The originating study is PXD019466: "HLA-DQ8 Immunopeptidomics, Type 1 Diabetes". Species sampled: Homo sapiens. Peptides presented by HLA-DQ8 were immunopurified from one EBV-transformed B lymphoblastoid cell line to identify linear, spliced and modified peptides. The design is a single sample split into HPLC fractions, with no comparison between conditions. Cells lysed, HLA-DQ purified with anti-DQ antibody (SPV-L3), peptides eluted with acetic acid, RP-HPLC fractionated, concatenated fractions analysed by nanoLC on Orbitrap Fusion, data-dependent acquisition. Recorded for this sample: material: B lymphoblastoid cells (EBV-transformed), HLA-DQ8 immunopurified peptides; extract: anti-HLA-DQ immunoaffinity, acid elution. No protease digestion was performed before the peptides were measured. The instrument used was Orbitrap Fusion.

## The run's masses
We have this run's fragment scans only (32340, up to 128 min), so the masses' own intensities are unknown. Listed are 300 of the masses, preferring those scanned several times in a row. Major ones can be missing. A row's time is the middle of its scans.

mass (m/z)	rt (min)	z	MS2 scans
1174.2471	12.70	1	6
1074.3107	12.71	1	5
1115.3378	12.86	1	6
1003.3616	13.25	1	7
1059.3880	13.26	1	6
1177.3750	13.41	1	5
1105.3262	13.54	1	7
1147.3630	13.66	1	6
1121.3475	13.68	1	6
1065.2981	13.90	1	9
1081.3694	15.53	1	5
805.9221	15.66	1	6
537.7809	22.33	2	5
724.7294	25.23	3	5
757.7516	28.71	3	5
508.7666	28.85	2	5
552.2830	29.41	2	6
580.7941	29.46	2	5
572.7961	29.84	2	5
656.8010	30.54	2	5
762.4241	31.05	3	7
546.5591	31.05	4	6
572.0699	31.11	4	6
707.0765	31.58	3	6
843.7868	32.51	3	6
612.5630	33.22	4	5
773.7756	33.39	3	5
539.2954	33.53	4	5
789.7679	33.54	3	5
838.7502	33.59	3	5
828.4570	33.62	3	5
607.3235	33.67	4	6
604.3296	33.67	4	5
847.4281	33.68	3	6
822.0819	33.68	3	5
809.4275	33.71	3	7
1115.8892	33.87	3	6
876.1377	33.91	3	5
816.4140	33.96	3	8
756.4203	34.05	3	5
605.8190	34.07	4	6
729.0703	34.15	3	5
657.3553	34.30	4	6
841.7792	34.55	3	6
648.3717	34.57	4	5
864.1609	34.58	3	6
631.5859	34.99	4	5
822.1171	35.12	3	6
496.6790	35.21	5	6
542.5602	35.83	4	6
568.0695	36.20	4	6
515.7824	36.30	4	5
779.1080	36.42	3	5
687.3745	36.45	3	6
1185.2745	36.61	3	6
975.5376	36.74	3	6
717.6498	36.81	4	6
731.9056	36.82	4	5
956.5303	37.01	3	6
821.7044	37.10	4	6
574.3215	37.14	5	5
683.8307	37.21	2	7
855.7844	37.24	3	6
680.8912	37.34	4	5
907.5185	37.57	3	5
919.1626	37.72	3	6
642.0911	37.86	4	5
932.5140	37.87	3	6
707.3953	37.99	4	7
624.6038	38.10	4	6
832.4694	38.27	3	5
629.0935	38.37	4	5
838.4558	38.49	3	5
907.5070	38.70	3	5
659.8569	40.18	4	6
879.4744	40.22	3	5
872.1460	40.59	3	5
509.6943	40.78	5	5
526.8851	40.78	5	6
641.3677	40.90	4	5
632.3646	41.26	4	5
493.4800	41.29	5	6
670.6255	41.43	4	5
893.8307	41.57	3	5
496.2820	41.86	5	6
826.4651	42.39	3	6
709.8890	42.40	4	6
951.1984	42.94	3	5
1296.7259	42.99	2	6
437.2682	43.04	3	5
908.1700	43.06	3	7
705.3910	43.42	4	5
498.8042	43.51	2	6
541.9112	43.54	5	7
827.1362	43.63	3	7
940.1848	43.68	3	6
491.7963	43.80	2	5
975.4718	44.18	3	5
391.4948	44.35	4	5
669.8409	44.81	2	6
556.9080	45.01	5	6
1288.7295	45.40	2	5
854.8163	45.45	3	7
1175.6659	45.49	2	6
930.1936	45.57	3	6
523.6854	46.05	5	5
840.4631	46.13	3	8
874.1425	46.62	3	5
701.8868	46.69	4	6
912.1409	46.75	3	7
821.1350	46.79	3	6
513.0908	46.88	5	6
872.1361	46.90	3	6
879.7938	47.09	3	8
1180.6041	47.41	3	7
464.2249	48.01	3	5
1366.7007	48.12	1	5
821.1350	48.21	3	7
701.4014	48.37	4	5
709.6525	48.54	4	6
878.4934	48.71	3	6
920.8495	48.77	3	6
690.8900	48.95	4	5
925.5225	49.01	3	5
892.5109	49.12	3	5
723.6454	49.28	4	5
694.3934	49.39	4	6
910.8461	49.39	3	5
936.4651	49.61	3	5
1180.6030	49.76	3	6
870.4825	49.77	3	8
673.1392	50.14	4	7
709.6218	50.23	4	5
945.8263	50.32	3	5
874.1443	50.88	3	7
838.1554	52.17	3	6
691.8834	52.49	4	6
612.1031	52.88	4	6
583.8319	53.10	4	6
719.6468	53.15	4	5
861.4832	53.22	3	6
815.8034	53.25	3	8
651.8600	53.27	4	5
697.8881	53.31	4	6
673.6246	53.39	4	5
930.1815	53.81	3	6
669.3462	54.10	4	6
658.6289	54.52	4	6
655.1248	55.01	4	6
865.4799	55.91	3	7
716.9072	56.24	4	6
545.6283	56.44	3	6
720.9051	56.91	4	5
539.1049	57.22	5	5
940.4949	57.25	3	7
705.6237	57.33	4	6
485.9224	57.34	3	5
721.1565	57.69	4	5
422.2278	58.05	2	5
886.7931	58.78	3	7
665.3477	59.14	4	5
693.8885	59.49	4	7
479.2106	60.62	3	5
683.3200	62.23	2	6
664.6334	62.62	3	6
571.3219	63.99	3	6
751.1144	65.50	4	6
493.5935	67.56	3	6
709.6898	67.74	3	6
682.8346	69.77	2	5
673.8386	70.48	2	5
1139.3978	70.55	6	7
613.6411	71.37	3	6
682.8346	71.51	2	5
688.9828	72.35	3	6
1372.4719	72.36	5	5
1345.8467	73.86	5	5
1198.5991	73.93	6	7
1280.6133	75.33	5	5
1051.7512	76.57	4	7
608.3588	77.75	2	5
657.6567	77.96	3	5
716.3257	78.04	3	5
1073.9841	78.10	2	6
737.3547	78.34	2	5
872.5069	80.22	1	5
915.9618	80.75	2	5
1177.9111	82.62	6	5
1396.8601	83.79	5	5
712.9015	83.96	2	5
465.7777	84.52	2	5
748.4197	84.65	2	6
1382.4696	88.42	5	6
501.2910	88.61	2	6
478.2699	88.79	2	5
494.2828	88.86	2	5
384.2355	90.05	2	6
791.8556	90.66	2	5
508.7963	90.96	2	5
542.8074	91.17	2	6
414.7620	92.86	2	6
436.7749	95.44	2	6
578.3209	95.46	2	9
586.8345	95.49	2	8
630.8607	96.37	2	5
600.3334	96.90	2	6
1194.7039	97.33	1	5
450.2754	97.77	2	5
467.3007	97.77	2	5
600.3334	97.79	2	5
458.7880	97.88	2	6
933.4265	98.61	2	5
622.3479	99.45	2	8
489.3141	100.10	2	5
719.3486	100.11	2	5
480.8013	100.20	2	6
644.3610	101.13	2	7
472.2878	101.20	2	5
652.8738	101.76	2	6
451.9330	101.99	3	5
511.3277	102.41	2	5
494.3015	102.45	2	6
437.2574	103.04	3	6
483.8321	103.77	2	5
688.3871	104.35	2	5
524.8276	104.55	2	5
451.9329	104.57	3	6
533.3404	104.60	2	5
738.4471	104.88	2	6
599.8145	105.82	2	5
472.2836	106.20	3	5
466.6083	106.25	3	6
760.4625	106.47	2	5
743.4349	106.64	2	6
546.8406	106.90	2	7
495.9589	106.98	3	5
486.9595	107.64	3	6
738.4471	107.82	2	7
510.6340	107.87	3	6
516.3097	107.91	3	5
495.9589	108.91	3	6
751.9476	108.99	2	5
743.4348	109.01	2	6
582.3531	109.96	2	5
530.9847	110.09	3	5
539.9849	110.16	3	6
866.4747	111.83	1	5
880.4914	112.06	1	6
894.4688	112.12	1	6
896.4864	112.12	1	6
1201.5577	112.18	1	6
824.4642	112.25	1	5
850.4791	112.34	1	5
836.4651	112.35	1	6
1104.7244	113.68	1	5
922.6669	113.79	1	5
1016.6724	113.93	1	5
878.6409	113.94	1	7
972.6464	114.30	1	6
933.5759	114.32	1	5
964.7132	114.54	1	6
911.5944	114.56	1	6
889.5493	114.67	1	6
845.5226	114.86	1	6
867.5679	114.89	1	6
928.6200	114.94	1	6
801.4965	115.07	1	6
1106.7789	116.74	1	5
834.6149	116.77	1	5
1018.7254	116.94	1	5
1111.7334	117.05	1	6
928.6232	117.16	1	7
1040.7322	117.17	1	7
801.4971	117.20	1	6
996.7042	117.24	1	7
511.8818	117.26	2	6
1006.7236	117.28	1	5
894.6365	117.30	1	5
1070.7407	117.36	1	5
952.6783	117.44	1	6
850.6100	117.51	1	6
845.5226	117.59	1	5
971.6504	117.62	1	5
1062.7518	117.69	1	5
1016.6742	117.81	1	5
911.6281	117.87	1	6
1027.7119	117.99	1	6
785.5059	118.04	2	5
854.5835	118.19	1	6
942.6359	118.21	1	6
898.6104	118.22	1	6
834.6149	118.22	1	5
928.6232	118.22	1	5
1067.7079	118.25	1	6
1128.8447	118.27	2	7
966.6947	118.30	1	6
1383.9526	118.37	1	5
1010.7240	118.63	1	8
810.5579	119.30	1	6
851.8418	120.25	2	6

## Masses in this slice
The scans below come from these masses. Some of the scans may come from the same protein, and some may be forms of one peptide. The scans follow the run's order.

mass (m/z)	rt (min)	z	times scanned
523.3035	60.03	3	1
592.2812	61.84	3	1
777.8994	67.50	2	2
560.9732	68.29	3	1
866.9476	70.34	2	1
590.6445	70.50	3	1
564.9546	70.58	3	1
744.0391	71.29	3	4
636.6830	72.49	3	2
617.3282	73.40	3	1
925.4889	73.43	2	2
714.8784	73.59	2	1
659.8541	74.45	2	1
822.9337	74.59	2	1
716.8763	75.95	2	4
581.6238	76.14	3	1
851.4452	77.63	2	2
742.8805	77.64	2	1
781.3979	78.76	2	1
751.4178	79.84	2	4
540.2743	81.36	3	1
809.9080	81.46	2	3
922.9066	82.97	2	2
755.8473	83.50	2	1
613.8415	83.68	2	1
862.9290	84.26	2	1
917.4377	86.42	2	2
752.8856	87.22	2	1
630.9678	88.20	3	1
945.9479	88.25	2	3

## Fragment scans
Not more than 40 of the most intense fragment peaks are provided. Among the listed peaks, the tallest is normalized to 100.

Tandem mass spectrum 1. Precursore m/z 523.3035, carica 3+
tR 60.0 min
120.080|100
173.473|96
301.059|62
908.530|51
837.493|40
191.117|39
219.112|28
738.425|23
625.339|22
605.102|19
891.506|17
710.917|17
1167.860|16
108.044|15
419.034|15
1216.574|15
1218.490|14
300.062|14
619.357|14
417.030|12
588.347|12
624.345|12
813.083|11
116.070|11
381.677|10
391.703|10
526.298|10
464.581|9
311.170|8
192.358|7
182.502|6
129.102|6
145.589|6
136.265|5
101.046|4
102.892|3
Assigned peaks: y(5) at 625.34, y(6) +L at 738.43, y(7) +V at 837.49, y(8) +A at 908.53, y(13)++ at 710.92, b(2) +FA at 219.11, y(8)-NH3 at 891.51, a(2) at 191.12, immonium F at 120.08
Match: FALTNIAVLKHNLN [0.90]
From: HLA class II histocompatibility antigen, DQ alpha 1 chain (HLA-DQA1, P01909)

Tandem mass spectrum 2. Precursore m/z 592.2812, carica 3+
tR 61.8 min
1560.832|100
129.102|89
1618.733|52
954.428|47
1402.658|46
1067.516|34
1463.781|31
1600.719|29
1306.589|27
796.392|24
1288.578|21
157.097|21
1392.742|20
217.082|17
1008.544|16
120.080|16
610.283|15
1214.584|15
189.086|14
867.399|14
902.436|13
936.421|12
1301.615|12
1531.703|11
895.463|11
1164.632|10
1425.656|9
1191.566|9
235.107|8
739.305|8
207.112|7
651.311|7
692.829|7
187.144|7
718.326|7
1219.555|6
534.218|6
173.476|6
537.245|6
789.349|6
Assigned peaks: y(4) at 537.25, y(6) +SD at 739.31, y(7) +K at 867.40, y(8) +S at 954.43, y(9) +L at 1067.52, y(10) +F at 1214.58, y(11) +S at 1301.62, y(11)++ at 651.31, y(12) +T at 1402.66, y(13) +E at 1531.70, y(14) +S at 1618.73, b(2) +GV at 157.10, y(8)-H2O at 936.42, y(12)-H2O++ at 692.83, y(14)-H2O at 1600.72, a(2) at 129.10, int TS at 189.09, int SF-CO at 207.11, int SE at 217.08, int SF at 235.11, immonium F at 120.08
Match: GVSETSFLSKSDHSFF [0.99]
From: HLA class II histocompatibility antigen, DQ alpha 1 chain (HLA-DQA1, P01909) (or a close relative)

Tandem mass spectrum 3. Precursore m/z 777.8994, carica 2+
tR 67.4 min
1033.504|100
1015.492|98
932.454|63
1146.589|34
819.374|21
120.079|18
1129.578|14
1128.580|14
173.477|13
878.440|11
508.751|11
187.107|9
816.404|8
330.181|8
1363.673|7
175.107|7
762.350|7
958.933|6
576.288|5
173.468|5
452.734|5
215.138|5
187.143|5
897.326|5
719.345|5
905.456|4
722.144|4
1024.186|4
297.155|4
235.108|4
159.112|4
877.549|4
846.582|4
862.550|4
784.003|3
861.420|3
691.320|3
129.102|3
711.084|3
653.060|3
Assigned peaks: y(2) +VG at 175.11, b(4) at 297.16, b(7) +AAH at 576.29, b(8) +D at 691.32, b(9) +A at 762.35, b(10) +G at 819.37, b(11) +I at 932.45, b(12) +T at 1033.50, b(13) +I at 1146.59, b(12)-H2O at 1015.49, b(13)-H2O at 1128.58, int SV-CO at 159.11, int SV at 187.11, int IT-CO at 187.14, int IT at 215.14, int FS at 235.11, immonium F at 120.08, b(13)-H2O M+1 at 1129.58
Match: GPAAAAHDAGITIFSVG [0.99]
From: Cochlin (COCH, O43405)

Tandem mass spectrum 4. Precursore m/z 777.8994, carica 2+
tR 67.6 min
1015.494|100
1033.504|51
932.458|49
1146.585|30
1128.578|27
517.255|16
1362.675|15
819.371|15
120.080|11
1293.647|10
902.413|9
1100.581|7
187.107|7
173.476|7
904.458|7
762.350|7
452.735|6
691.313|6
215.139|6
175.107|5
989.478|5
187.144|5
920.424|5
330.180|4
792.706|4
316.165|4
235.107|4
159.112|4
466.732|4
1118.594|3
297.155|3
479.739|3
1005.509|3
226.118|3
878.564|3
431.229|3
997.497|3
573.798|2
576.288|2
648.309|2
The same precursor as scan 3 and at about the same time. Shared peaks include scan 3's b(7), b(8), b(9), b(10), b(11), b(12), b(13) and y(2).
Assigned peaks: y(2) +VG at 175.11, b(3) +GPA at 226.12, b(4) +A at 297.16, b(7) +AAH at 576.29, b(8) +D at 691.31, b(9) +A at 762.35, b(10) +G at 819.37, b(11) +I at 932.46, b(11)++ at 466.73, b(12) +T at 1033.50, b(12)++ at 517.26, b(13) +I at 1146.59, b(13)++ at 573.80, b(14) +F at 1293.65, b(12)-H2O at 1015.49, b(13)-H2O at 1128.58, b(15)-H2O at 1362.68, a(11) at 904.46, a(12) at 1005.51, a(13) at 1118.59, int SV-CO at 159.11, int SV at 187.11, int IT-CO at 187.14, int IT at 215.14, int FS at 235.11, immonium F at 120.08
Match: GPAAAAHDAGITIFSVG [0.99]
From: Cochlin (COCH, O43405)

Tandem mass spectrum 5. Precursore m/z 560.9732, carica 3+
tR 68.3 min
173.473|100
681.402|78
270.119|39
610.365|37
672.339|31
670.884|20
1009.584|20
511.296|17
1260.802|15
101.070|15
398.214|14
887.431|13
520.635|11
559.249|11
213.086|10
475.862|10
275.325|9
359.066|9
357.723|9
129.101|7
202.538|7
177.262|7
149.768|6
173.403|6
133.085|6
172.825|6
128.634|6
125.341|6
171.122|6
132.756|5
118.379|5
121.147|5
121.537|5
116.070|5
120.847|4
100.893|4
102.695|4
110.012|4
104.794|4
Assigned peaks: y(2) +HN at 270.12, y(3) +K at 398.21, y(4) +L at 511.30, y(5) +V at 610.37, y(6) +A at 681.40, y(9) +TNI at 1009.58, y(12)++ +FAL at 670.88, b(2) +DP at 213.09, b(5) +QFA at 559.25, b(6) +L at 672.34, b(8) +TN at 887.43, immonium Q at 101.07
Match: DPQFALTNIAVLKHN [0.99]
From: HLA class II histocompatibility antigen, DQ alpha 1 chain (HLA-DQA1, P01909)

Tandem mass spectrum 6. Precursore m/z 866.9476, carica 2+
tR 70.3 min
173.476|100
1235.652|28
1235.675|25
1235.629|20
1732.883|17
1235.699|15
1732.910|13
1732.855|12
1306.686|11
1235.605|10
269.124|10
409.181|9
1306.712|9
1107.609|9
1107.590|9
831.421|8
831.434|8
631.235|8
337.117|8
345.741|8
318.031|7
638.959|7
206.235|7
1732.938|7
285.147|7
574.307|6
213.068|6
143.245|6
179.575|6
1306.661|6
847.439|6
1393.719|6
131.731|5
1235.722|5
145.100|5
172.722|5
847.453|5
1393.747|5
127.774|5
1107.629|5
Assigned peaks: y(7) at 847.45, y(9) +FL at 1107.61, y(11) +GA at 1235.65, y(12) +A at 1306.71, y(13) +S at 1393.72, y(16)++ +PGN at 831.43, b(5)-H2O at 409.18, precursor at 1732.88
Match: APGNSAGAFLIRESETL [0.90]
From: Tyrosine-protein kinase Lyn (LYN, P07948)

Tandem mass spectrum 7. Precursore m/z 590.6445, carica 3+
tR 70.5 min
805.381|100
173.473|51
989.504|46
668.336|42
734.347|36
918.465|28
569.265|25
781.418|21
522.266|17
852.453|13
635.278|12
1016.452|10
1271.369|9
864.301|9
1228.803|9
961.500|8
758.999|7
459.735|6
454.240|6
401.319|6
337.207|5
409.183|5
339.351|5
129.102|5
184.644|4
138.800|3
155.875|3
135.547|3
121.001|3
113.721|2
Assigned peaks: y(4) at 454.24, y(5) +D at 569.27, y(6) +V at 668.34, y(7) +I at 781.42, y(8) +A at 852.45, b(5) at 635.28, b(6) +V at 734.35, b(7) +A at 805.38, b(8) +L at 918.47, b(8)++ at 459.74, b(9) +A at 989.50, int VDGH at 409.18
Match: ERADYVALAIVDGHLQ [0.99]
From: Agrin (AGRN, O00468)

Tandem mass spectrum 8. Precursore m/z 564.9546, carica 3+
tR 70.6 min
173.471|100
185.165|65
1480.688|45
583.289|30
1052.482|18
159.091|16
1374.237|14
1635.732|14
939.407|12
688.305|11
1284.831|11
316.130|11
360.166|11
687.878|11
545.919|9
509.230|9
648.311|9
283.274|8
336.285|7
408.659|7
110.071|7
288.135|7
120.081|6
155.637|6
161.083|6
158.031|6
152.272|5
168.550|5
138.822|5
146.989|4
Assigned peaks: y(3) +HFG at 360.17, y(6) +AQE at 688.31, y(8) +NH at 939.41, y(9) +L at 1052.48, y(10)++ +L at 583.29, y(12) +WE at 1480.69, a(2) at 185.17, int WE-CO at 288.14, int WE at 316.13, immonium H at 110.07, immonium F at 120.08, immonium W at 159.09
Match: VIWELLNHAQEHFG [0.90]
From: Serotransferrin (TF, Q29443, Bos taurus), a common contaminant

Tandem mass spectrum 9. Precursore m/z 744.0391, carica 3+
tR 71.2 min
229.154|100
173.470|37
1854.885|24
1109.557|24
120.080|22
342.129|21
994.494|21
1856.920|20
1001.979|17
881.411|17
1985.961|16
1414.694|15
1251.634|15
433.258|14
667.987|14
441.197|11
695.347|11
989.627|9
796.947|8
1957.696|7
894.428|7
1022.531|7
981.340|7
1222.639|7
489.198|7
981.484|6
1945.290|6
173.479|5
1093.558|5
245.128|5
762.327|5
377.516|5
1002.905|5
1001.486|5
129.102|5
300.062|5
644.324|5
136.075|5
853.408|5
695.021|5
Assigned peaks: y(2) +PL at 229.15, y(8) at 894.43, y(9) +K at 1022.53, y(10) +S at 1109.56, y(11) +L at 1222.64, y(17) at 1856.92, y(18) +E at 1985.96, b(2) +FP at 245.13, b(4) +ED at 489.20, b(18)++ at 1001.49, int PED at 342.13, int PEDV at 441.20, immonium F at 120.08, immonium Y at 136.08
Match: FPEDVYSAVLSKDVHEGQPL [0.90]
From: Cadherin-2 (CDH2, P19022)

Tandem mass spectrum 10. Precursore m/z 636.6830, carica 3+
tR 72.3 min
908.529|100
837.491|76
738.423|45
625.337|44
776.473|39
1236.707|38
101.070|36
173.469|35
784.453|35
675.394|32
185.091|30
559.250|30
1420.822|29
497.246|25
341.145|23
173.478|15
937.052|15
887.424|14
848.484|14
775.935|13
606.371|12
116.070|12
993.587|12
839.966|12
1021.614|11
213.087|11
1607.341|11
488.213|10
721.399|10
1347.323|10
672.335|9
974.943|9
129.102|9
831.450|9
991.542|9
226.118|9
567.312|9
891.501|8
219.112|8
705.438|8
Against scan 5, the neutral mass is about 227.13 Da heavier. The peaks in common include scan 5's b(2), b(5), b(6) and b(8). Moved by the same mass: scan 5's y(2) to 497.25 (y(4) here), y(3) to 625.34 (y(5) here), y(4) to 738.42 (y(6) here), y(5) to 837.49 (y(7) here), y(6) to 908.53 (y(8) here).
Assigned peaks: y(4) at 497.25, y(5) +K at 625.34, y(6) +L at 738.42, y(7) +V at 837.49, y(8) +A at 908.53, y(9) +I at 1021.61, y(11) +TN at 1236.71, y(12)++ +L at 675.39, y(13) +A at 1420.82, y(14)++ +F at 784.45, y(15)++ +Q at 848.48, b(2) +DP at 213.09, b(3) +Q at 341.15, b(4) +F at 488.21, b(5) +A at 559.25, b(6) +L at 672.34, b(8) +TN at 887.42, y(6)-NH3 at 721.40, y(8)-NH3 at 891.50, y(14)-NH3++ at 775.94, y(15)-NH3++ at 839.97, a(2) at 185.09, int FA at 219.11, int PQ at 226.12, immonium Q at 101.07
Match: DPQFALTNIAVLKHNLN [0.99]
From: HLA class II histocompatibility antigen, DQ alpha 1 chain (HLA-DQA1, P01909)

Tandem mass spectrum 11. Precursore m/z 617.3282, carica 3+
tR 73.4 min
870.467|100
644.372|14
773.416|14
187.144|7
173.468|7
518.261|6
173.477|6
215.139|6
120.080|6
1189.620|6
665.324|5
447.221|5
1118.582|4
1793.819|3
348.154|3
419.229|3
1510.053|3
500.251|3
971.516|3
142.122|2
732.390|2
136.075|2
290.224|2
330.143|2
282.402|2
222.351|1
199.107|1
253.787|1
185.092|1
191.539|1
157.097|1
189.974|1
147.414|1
Assigned peaks: y(6) at 644.37, y(7) +E at 773.42, y(8) +P at 870.47, y(9) +T at 971.52, y(10) +F at 1118.58, y(11) +A at 1189.62, b(2) +IT at 215.14, b(7) at 732.39, a(2) at 187.14, int PS-CO at 157.10, int PS at 185.09, int TP at 199.11, int PSY-H2O at 330.14, int PSY at 348.15, int VAFT at 419.23, int PSYV at 447.22, int PSYVA at 518.26, int PSYVAF at 665.32, immonium F at 120.08, immonium Y at 136.08
Match: ITPSYVAFTPEGERLIG [0.90]
From: Endoplasmic reticulum chaperone BiP (HSPA5, P11021)

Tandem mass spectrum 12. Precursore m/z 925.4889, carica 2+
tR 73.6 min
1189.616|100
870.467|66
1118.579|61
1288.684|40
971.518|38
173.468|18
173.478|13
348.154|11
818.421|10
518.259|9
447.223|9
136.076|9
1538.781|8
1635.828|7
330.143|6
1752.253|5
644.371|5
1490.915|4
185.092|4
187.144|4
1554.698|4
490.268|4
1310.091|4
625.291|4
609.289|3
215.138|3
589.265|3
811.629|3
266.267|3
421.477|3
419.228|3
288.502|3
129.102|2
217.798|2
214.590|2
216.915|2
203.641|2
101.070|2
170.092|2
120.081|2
The same neutral mass as scan 11, at another charge and at about the same time. Recurring here: scan 11's b(2), y(6), y(8), y(9), y(10) and y(11).
Assigned peaks: y(6) at 644.37, y(8) +PE at 870.47, y(9) +T at 971.52, y(10) +F at 1118.58, y(11) +A at 1189.62, y(12) +V at 1288.68, y(14) +SY at 1538.78, y(15) +P at 1635.83, y(15)++ at 818.42, b(2) +IT at 215.14, a(2) at 187.14, int PS at 185.09, int PSY-H2O at 330.14, int PSY at 348.15, int VAFT at 419.23, int PSYV at 447.22, int PSYVA at 518.26, immonium F at 120.08, immonium Y at 136.08
Match: ITPSYVAFTPEGERLIG [0.99]
From: Endoplasmic reticulum chaperone BiP (HSPA5, P11021)

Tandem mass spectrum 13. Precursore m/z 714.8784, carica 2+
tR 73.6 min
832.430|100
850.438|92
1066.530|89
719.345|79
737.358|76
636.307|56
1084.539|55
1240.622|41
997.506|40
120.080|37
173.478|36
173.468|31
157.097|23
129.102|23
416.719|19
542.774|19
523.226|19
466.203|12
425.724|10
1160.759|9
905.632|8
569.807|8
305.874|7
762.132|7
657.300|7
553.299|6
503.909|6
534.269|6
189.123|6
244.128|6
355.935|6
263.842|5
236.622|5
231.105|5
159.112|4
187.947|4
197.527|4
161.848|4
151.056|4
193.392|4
Assigned peaks: y(2) +VA at 189.12, b(5) at 466.20, b(6) +G at 523.23, b(7) +I at 636.31, b(8) +T at 737.36, b(9) +I at 850.44, b(9)++ at 425.72, b(10) +F at 997.51, b(11) +S at 1084.54, b(11)++ at 542.77, b(13) +VG at 1240.62, b(8)-H2O at 719.35, b(9)-H2O at 832.43, b(9)-H2O++ at 416.72, b(11)-H2O at 1066.53, int VG-CO at 129.10, int VG at 157.10, int SVG at 244.13, immonium F at 120.08
Match: AAHDAGITIFSVGVA [0.99]
From: Cochlin (COCH, O43405)

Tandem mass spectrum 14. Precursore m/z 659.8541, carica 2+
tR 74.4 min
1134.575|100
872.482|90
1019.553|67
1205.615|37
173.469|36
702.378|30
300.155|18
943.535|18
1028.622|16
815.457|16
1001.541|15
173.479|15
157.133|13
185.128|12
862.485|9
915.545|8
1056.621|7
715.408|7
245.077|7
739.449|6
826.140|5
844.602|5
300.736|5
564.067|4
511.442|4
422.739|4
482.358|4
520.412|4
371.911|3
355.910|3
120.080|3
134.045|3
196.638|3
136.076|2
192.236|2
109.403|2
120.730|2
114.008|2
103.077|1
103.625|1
Assigned peaks: y(1) +D at 134.05, y(6) at 702.38, y(7) +L at 815.46, y(8) +G at 872.48, y(9) +F at 1019.55, y(10) +D at 1134.58, y(11) +A at 1205.62, b(2) +IA at 185.13, b(3) +D at 300.16, b(8)++ at 422.74, b(9) +V at 943.54, b(10) +I at 1056.62, y(2)-H2O at 245.08, y(9)-H2O at 1001.54, a(2) at 157.13, a(9) at 915.55, a(10) at 1028.62, immonium F at 120.08
Match: IADFGLARVIED [0.99]
From: Tyrosine-protein kinase Lyn (LYN, P07948) (or a close relative)

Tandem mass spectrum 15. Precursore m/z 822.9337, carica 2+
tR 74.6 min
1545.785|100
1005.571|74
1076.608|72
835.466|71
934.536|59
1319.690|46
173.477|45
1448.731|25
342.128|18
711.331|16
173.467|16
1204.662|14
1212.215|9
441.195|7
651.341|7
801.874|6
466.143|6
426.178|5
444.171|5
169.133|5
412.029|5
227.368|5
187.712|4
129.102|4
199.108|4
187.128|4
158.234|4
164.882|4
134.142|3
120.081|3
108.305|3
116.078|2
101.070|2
Assigned peaks: y(5) at 651.34, y(7) +AL at 835.47, y(8) +V at 934.54, y(9) +A at 1005.57, y(10) +A at 1076.61, y(11) +Q at 1204.66, y(12) +D at 1319.69, y(13) +E at 1448.73, y(14) +P at 1545.79, b(4) at 441.20, b(7) +QAA at 711.33, a(2) at 169.13, int PED at 342.13, int EDQA at 444.17, immonium Q at 101.07, immonium F at 120.08
Match: VPEDQAAVALERTFV [0.99]
From: Agrin (AGRN, O00468)

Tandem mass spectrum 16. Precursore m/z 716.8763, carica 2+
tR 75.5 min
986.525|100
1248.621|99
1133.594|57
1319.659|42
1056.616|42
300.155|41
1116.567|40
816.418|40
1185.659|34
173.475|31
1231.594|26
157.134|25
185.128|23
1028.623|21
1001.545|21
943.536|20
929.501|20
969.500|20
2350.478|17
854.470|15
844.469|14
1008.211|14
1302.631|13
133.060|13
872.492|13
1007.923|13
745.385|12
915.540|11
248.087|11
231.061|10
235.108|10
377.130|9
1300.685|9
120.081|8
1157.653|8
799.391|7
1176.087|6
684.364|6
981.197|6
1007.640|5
Relative to scan 14, the neutral mass is about 114.04 Da heavier. The peaks in common include that scan's b(2), b(3), b(9) and b(10). Moved by the same mass: that scan's y(1) to 248.09 (y(2) here), y(6) to 816.42 (y(7) here), y(7) to 929.50 (y(8) here), y(8) to 986.53 (y(9) here), y(9) to 1133.59 (y(10) here).
Assigned peaks: y(1) +N at 133.06, y(2) +D at 248.09, y(3) +E at 377.13, y(6) +RVI at 745.39, y(7) +A at 816.42, y(8) +L at 929.50, y(9) +G at 986.53, y(10) +F at 1133.59, y(11) +D at 1248.62, y(12) +A at 1319.66, b(2) +IA at 185.13, b(3) +D at 300.16, b(8) at 844.47, b(9) +V at 943.54, b(10) +I at 1056.62, b(11) +E at 1185.66, b(12) +D at 1300.69, y(2)-NH3 at 231.06, y(7)-NH3 at 799.39, y(9)-NH3 at 969.50, y(10)-NH3 at 1116.57, y(11)-NH3 at 1231.59, y(12)-NH3 at 1302.63, a(2) at 157.13, a(9) at 915.54, a(10) at 1028.62, immonium F at 120.08
Match: IADFGLARVIEDN [0.99]
From: Tyrosine-protein kinase Lyn (LYN, P07948) (or a close relative)

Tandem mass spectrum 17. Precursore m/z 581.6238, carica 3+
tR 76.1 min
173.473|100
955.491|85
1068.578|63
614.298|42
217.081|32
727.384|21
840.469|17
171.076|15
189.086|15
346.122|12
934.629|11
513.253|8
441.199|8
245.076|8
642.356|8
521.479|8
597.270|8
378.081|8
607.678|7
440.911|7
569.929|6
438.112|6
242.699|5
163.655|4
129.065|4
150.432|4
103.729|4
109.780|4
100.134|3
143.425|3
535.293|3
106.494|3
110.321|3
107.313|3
Assigned peaks: y(4) at 513.25, y(5) +T at 614.30, y(6) +I at 727.38, y(7) +I at 840.47, y(8) +D at 955.49, y(9) +I at 1068.58, b(2) +TD at 217.08, b(3) +E at 346.12, y(5)-NH3 at 597.27, a(2) at 189.09, int DE at 245.08
Match: TDEDTIIDIITHRSN [0.99]
From: Annexin A6 (ANXA6, P08133)

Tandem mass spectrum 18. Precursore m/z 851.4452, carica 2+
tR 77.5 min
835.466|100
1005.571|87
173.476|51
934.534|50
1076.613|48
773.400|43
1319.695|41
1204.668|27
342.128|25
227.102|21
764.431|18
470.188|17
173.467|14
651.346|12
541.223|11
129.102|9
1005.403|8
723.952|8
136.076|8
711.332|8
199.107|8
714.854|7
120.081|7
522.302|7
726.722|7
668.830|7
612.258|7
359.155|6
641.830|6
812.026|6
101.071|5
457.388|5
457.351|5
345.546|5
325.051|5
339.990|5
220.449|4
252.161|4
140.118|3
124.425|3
Relative to scan 15, this peptide measures about 57.02 Da heavier. Shared peaks include scan 15's y(5), y(7), y(8), y(9), y(10), y(11) and y(12).
Assigned peaks: y(4) at 522.30, y(5) +E at 651.35, y(6) +L at 764.43, y(7) +A at 835.47, y(8) +V at 934.53, y(9) +A at 1005.57, y(10) +A at 1076.61, y(11) +Q at 1204.67, y(12) +D at 1319.70, y(14)++ +PE at 773.40, a(2) at 129.10, int PE-CO at 199.11, int PE at 227.10, int PED at 342.13, int PEDQ at 470.19, int PEDQA at 541.22, int PEDQAA at 612.26, immonium Q at 101.07, immonium F at 120.08
Match: GVPEDQAAVALERTFV [0.99]
From: Agrin (AGRN, O00468)

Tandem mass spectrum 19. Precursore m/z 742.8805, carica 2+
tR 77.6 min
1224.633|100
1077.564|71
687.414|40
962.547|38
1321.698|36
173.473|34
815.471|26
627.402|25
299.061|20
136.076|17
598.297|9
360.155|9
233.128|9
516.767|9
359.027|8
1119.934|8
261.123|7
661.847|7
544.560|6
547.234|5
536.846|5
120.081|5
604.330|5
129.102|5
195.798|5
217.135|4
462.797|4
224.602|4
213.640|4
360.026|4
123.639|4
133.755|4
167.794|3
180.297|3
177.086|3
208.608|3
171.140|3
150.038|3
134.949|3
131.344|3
Assigned peaks: y(2) +TG at 177.09, y(7) at 687.41, y(8) +Q at 815.47, y(9) +F at 962.55, y(10) +D at 1077.56, y(11) +F at 1224.63, y(12) +P at 1321.70, b(2) +YP at 261.12, b(10)++ at 598.30, a(2) at 233.13, int PFD at 360.16, immonium F at 120.08, immonium Y at 136.08
Match: YPFDFQGARIITG [0.99]
From: Ectonucleoside triphosphate diphosphohydrolase 1 (ENTPD1, P49961)

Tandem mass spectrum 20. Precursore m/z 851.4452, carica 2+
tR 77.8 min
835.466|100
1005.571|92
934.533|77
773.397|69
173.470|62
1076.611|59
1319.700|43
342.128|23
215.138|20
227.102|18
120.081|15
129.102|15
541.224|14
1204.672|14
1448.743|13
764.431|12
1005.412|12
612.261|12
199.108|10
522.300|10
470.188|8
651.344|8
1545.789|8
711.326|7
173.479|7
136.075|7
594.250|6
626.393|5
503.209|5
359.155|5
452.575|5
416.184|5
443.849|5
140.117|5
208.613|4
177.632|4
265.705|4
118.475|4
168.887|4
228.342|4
Same precursor as scan 18 and at about the same time. The peaks in common include scan 18's y(6), y(7), y(8), y(9), y(10), y(11), y(12) and y(14)++.
Assigned peaks: y(4) at 522.30, y(5) +E at 651.34, y(6) +L at 764.43, y(7) +A at 835.47, y(8) +V at 934.53, y(9) +A at 1005.57, y(10) +A at 1076.61, y(11) +Q at 1204.67, y(12) +D at 1319.70, y(13) +E at 1448.74, y(14) +P at 1545.79, y(14)++ at 773.40, a(2) at 129.10, int PE-CO at 199.11, int PE at 227.10, int PED at 342.13, int PEDQ at 470.19, int PEDQA at 541.22, int PEDQAA at 612.26, immonium F at 120.08
Match: GVPEDQAAVALERTFV [0.99]
From: Agrin (AGRN, O00468)

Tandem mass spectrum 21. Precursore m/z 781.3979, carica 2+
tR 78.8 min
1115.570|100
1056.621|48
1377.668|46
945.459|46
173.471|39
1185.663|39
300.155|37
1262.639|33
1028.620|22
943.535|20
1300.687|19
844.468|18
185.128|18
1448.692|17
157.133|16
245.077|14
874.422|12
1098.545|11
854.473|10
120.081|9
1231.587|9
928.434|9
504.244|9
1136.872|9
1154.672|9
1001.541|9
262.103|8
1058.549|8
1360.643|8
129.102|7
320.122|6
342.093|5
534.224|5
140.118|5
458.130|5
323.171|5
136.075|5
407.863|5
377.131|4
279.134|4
Against scan 16, this peptide measures about 129.04 Da heavier. Recurring here: that scan's b(2), b(3), b(8), b(9), b(10), b(11) and b(12). Moved by the same mass: that scan's y(1) to 262.10 (y(2) here), y(2) to 377.13 (y(3) here), y(6) to 874.42 (y(7) here), y(7) to 945.46 (y(8) here), y(8) to 1058.55 (y(9) here).
Assigned peaks: y(2) +NE at 262.10, y(3) +D at 377.13, y(7) at 874.42, y(8) +A at 945.46, y(9) +L at 1058.55, y(10) +G at 1115.57, y(11) +F at 1262.64, y(12) +D at 1377.67, y(13) +A at 1448.69, b(2) +IA at 185.13, b(3) +D at 300.16, b(5) +FG at 504.24, b(8) +LAR at 844.47, b(9) +V at 943.54, b(10) +I at 1056.62, b(11) +E at 1185.66, b(12) +D at 1300.69, y(2)-NH3 at 245.08, y(8)-NH3 at 928.43, y(10)-NH3 at 1098.55, y(12)-NH3 at 1360.64, a(2) at 157.13, a(10) at 1028.62, int DFG at 320.12, immonium F at 120.08
Match: IADFGLARVIEDNE [0.99]
From: Tyrosine-protein kinase Lyn (LYN, P07948) (or a close relative)

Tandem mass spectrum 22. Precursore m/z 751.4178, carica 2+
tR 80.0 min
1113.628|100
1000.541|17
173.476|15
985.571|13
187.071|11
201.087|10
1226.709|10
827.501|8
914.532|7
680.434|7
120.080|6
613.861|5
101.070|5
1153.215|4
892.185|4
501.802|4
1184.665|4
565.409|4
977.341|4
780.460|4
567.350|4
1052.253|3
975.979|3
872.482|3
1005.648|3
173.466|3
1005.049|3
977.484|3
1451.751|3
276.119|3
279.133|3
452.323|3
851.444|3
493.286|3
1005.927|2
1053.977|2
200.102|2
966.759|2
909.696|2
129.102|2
Assigned peaks: y(3) +AEG at 276.12, b(4) at 452.32, b(5) +I at 565.41, b(6) +D at 680.43, b(7) +F at 827.50, b(8) +S at 914.53, b(9) +A at 985.57, b(9)++ at 493.29, b(10) +Q at 1113.63, b(11) +I at 1226.71, b(11)++ at 613.86, y(2)-H2O at 187.07, int AQ at 200.10, int AE at 201.09, int PKLID at 567.35, immonium Q at 101.07, immonium F at 120.08
Match: LPKLIDFSAQIAEG [0.99]
From: Tyrosine-protein kinase Lyn (LYN, P07948) (or a close relative)

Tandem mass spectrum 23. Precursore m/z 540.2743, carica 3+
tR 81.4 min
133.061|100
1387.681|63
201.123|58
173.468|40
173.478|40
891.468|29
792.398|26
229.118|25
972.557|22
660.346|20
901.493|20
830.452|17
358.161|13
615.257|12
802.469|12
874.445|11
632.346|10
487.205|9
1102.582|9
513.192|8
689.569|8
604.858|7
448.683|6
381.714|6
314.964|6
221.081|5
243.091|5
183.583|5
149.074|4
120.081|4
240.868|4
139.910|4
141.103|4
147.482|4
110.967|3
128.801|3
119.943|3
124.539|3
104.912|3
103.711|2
Assigned peaks: y(1) +N at 133.06, y(7) at 792.40, y(8) +V at 891.47, b(2) +DI at 229.12, b(3) +E at 358.16, b(4) +E at 487.21, b(6) +AG at 615.26, b(13) at 1387.68, y(8)-NH3 at 874.45, a(2) at 201.12, immonium F at 120.08
Match: DIEEAGIVAREFGVN [0.99]
From: Cochlin (COCH, O43405)

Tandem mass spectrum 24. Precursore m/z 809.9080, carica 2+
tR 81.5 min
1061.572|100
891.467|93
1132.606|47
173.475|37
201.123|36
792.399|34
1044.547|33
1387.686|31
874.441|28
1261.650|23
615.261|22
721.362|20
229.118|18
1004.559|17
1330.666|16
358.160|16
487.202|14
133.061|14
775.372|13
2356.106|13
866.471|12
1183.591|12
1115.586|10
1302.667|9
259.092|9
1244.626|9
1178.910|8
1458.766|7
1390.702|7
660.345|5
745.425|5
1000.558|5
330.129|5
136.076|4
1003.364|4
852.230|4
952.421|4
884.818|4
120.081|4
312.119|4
The same neutral mass as scan 23, at another charge and at about the same time. Recurring here: that scan's b(2), b(3), b(4), b(6), b(13), y(1), y(7) and y(8).
Assigned peaks: y(1) +N at 133.06, y(6) at 721.36, y(7) +A at 792.40, y(8) +V at 891.47, y(9) +I at 1004.56, y(10) +G at 1061.57, y(11) +A at 1132.61, y(12) +E at 1261.65, y(13) +E at 1390.70, b(2) +DI at 229.12, b(3) +E at 358.16, b(4) +E at 487.20, b(6) +AG at 615.26, b(11) at 1183.59, b(12) +F at 1330.67, b(13) +G at 1387.69, y(7)-NH3 at 775.37, y(8)-NH3 at 874.44, y(10)-NH3 at 1044.55, y(11)-NH3 at 1115.59, y(12)-NH3 at 1244.63, a(2) at 201.12, a(12) at 1302.67, int EE at 259.09, int EEA-H2O at 312.12, int EEA at 330.13, immonium F at 120.08
Match: DIEEAGIVAREFGVN [0.99]
From: Cochlin (COCH, O43405)

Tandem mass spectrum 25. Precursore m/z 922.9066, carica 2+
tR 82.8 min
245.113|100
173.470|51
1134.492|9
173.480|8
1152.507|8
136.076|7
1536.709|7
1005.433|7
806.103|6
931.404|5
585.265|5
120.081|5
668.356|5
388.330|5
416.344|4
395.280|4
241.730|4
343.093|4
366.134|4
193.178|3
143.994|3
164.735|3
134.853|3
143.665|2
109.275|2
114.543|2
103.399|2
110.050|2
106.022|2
Assigned peaks: y(2) +PE at 245.11, b(5) at 585.27, b(9) at 1005.43, b(10) +F at 1152.51, b(10)-H2O at 1134.49, b(14)-CH4SO at 1536.71, immonium F at 120.08, immonium Y at 136.08
Match: NPPEFTAM(ox)TFYGEVPE [0.90]
From: Cadherin-2 (CDH2, P19022)

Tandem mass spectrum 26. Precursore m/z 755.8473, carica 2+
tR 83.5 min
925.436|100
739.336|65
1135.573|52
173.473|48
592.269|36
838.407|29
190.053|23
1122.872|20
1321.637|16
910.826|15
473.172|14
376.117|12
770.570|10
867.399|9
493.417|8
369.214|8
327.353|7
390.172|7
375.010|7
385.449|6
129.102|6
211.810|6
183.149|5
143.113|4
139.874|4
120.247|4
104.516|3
Assigned peaks: y(6) at 592.27, y(7) +F at 739.34, y(8) +V at 838.41, y(9) +S at 925.44, y(11) +PL at 1135.57, y(13) +EG at 1321.64, b(1) +(ac)-M(ox) at 190.05, b(3) +EG at 376.12, b(4) +P at 473.17
Match: (ac)-M(ox)EGPLSVFGDRSTG [0.99]
From: T-complex protein 1 subunit alpha (TCP1, P17987)

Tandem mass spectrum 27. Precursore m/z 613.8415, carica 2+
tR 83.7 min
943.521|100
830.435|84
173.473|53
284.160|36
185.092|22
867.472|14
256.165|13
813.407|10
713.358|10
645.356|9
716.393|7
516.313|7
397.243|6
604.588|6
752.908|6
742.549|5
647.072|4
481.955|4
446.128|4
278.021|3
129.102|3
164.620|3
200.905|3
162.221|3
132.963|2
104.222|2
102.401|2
Assigned peaks: y(6) at 716.39, y(7) +N at 830.44, y(8) +L at 943.52, b(2) +PS at 185.09, b(3) +V at 284.16, b(4) +L at 397.24, y(7)-NH3 at 813.41, a(3) at 256.17
Match: PSVLNRHHLGP [0.90]

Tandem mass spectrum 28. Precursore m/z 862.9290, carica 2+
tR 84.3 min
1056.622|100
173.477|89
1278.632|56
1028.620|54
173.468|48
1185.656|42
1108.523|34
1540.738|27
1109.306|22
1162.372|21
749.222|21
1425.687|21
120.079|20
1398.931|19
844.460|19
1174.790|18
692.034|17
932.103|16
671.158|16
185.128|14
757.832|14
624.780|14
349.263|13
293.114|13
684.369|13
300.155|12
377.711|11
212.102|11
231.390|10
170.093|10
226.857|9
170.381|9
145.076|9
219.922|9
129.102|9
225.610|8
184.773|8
Relative to scan 21, this peptide measures about 163.06 Da heavier. Recurring here: that scan's b(2), b(3), b(8), b(10) and b(11). Shifted by that mass: scan 21's y(8) to 1108.52 (y(9) here), y(10) to 1278.63 (y(11) here), y(11) to 1425.69 (y(12) here), y(12) to 1540.74 (y(13) here).
Assigned peaks: y(9) at 1108.52, y(11) +GL at 1278.63, y(12) +F at 1425.69, y(13) +D at 1540.74, b(2) +IA at 185.13, b(3) +D at 300.16, b(8) at 844.46, b(10) +VI at 1056.62, b(11) +E at 1185.66, y(2)-H2O at 293.11, a(10) at 1028.62, immonium F at 120.08
Match: IADFGLARVIEDNEY [0.99]
From: Tyrosine-protein kinase Lyn (LYN, P07948) (or a close relative)

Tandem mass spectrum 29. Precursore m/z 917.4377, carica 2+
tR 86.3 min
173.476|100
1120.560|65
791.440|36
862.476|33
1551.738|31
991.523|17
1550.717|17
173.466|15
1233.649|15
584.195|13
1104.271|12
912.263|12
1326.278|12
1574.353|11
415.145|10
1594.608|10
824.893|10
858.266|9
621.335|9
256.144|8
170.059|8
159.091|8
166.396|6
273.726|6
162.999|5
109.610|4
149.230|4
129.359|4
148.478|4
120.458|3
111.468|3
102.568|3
Assigned peaks: y(5) at 621.34, y(7) +GI at 791.44, y(8) +A at 862.48, y(9) +E at 991.52, y(10) +E at 1120.56, y(11) +I at 1233.65, y(14) +SDD at 1550.72, a(2) at 256.14, int PSDD at 415.15, immonium W at 159.09
Match: WPSDDIEEAGIVAREF [0.90]
From: Cochlin (COCH, O43405)

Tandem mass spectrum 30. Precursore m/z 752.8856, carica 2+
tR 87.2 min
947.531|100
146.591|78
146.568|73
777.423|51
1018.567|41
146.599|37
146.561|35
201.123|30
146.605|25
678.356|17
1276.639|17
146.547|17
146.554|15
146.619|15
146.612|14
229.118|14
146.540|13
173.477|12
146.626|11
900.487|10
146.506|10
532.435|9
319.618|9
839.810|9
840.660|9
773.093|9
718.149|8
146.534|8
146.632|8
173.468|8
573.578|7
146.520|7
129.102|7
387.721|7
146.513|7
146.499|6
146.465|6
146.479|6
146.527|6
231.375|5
Against scan 23, this peptide measures about 114.04 Da lighter. Recurring here: scan 23's b(2). Shifted by that mass: scan 23's y(7) to 678.36 (y(6) here), y(8) to 777.42 (y(7) here).
Assigned peaks: y(6) at 678.36, y(7) +V at 777.42, y(9) +GI at 947.53, y(10) +A at 1018.57, b(2) +DI at 229.12, a(2) at 201.12
Match: DIEEAGIVAREFGV [0.90]
From: Cochlin (COCH, O43405)

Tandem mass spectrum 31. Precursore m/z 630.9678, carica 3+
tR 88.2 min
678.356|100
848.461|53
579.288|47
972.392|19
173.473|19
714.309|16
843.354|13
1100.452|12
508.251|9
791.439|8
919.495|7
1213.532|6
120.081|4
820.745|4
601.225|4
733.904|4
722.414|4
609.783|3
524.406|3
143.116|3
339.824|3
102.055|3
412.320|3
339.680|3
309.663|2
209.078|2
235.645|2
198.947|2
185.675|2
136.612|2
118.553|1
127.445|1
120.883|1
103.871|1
Against scan 29, the neutral mass is about 57.02 Da heavier. Shifted by that mass: that scan's y(5) to 678.36 (y(6) here), y(7) to 848.46 (y(8) here), y(8) to 919.50 (y(9) here).
Assigned peaks: y(4) at 508.25, y(5) +A at 579.29, y(6) +V at 678.36, y(6)++ at 339.68, y(7) +I at 791.44, y(8) +G at 848.46, y(9) +A at 919.50, b(5) at 601.23, b(6) +I at 714.31, b(7) +E at 843.35, b(8) +E at 972.39, b(10) +AG at 1100.45, b(11) +I at 1213.53, immonium E at 102.06, immonium F at 120.08
Match: WPSDDIEEAGIVAREFG [0.98]
From: Cochlin (COCH, O43405)

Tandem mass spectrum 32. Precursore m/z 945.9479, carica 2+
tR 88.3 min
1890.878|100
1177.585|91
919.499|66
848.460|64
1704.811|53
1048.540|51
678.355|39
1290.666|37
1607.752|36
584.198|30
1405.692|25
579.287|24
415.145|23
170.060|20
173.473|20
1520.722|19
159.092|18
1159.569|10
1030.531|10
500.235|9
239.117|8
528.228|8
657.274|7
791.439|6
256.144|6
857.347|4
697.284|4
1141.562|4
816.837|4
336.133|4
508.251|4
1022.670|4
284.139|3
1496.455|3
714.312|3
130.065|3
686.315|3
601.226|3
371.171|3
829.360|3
The same neutral mass as scan 31, at another charge and at about the same time. The peaks in common include that scan's b(5), b(6), y(4), y(5), y(6), y(7), y(8) and y(9).
Assigned peaks: y(4) at 508.25, y(5) +A at 579.29, y(6) +V at 678.36, y(7) +I at 791.44, y(8) +G at 848.46, y(9) +A at 919.50, y(10) +E at 1048.54, y(11) +E at 1177.59, y(12) +I at 1290.67, y(13) +D at 1405.69, y(14) +D at 1520.72, y(15) +S at 1607.75, y(16) +P at 1704.81, b(2) +WP at 284.14, b(3) +S at 371.17, b(5) +DD at 601.23, b(6) +I at 714.31, y(10)-H2O at 1030.53, y(11)-H2O at 1159.57, a(2) at 256.14, a(6) at 686.32, precursor at 1890.88, int PSDD at 415.15, int PSDDI at 528.23, int PSDDIE at 657.27, immonium W at 159.09
Match: WPSDDIEEAGIVAREFG [0.99]
From: Cochlin (COCH, O43405)

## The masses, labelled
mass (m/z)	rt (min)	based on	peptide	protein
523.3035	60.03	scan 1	FALTNIAVLKHNLN	HLA-DQA1
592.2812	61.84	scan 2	GVSETSFLSKSDHSFF	HLA-DQA1 (or a close relative)
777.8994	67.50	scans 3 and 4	GPAAAAHDAGITIFSVG	COCH
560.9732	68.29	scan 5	DPQFALTNIAVLKHN	HLA-DQA1
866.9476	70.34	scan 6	APGNSAGAFLIRESETL	LYN
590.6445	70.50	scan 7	ERADYVALAIVDGHLQ	AGRN
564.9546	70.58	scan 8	VIWELLNHAQEHFG	TF of Bos taurus, a contaminant
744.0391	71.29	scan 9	FPEDVYSAVLSKDVHEGQPL	CDH2
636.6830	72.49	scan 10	DPQFALTNIAVLKHNLN	HLA-DQA1
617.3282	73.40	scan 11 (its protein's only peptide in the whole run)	ITPSYVAFTPEGERLIG	HSPA5 (rests on one peptide)
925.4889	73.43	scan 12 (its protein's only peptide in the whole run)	ITPSYVAFTPEGERLIG	HSPA5 (rests on one peptide)
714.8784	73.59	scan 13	AAHDAGITIFSVGVA	COCH
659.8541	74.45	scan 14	IADFGLARVIED	LYN (or a close relative)
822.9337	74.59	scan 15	VPEDQAAVALERTFV	AGRN
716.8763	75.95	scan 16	IADFGLARVIEDN	LYN (or a close relative)
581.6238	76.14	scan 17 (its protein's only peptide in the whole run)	TDEDTIIDIITHRSN	ANXA6 (rests on one peptide)
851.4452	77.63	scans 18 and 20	GVPEDQAAVALERTFV	AGRN
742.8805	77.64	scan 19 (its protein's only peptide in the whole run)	YPFDFQGARIITG	ENTPD1 (rests on one peptide)
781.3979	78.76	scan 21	IADFGLARVIEDNE	LYN (or a close relative)
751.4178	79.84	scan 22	LPKLIDFSAQIAEG	LYN (or a close relative)
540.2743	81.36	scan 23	DIEEAGIVAREFGVN	COCH
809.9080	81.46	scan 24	DIEEAGIVAREFGVN	COCH
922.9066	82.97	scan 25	NPPEFTAM(ox)TFYGEVPE	CDH2
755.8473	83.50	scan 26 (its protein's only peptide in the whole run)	(ac)-M(ox)EGPLSVFGDRSTG	TCP1 (rests on one peptide)
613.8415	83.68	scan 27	PSVLNRHHLGP	-
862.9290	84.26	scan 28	IADFGLARVIEDNEY	LYN (or a close relative)
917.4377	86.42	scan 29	WPSDDIEEAGIVAREF	COCH
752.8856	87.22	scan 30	DIEEAGIVAREFGV	COCH
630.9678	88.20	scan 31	WPSDDIEEAGIVAREFG	COCH
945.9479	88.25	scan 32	WPSDDIEEAGIVAREFG	COCH

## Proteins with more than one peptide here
- Scans 1, 2, 5 and 10: 4 peptides of HLA class II histocompatibility antigen, DQ alpha 1 chain (HLA-DQA1, P01909). These scans cover residues 80-96 and 156-171 of its 254 residues. 1 of the peptides could also come from a close relative.
- Scans 3, 4, 13, 23, 24, 29, 30, 31 and 32: 6 peptides of Cochlin (COCH, O43405). These scans cover residues 277-295 and 484-502 of its 550 residues.
- Scans 6, 14, 16, 21, 22 and 28: 6 peptides of Tyrosine-protein kinase Lyn (LYN, P07948). These scans cover residues 145-161, 341-354 and 383-397 of its 512 residues. 5 of the peptides could also come from a close relative.
- Scans 7, 15, 18 and 20: 3 peptides of Agrin (AGRN, O00468). These scans cover residues 1497-1512 and 1937-1952 of its 2068 residues.
- Scans 9 and 25: 2 peptides of Cadherin-2 (CDH2, P19022). These scans cover residues 36-55 and 378-393 of its 906 residues.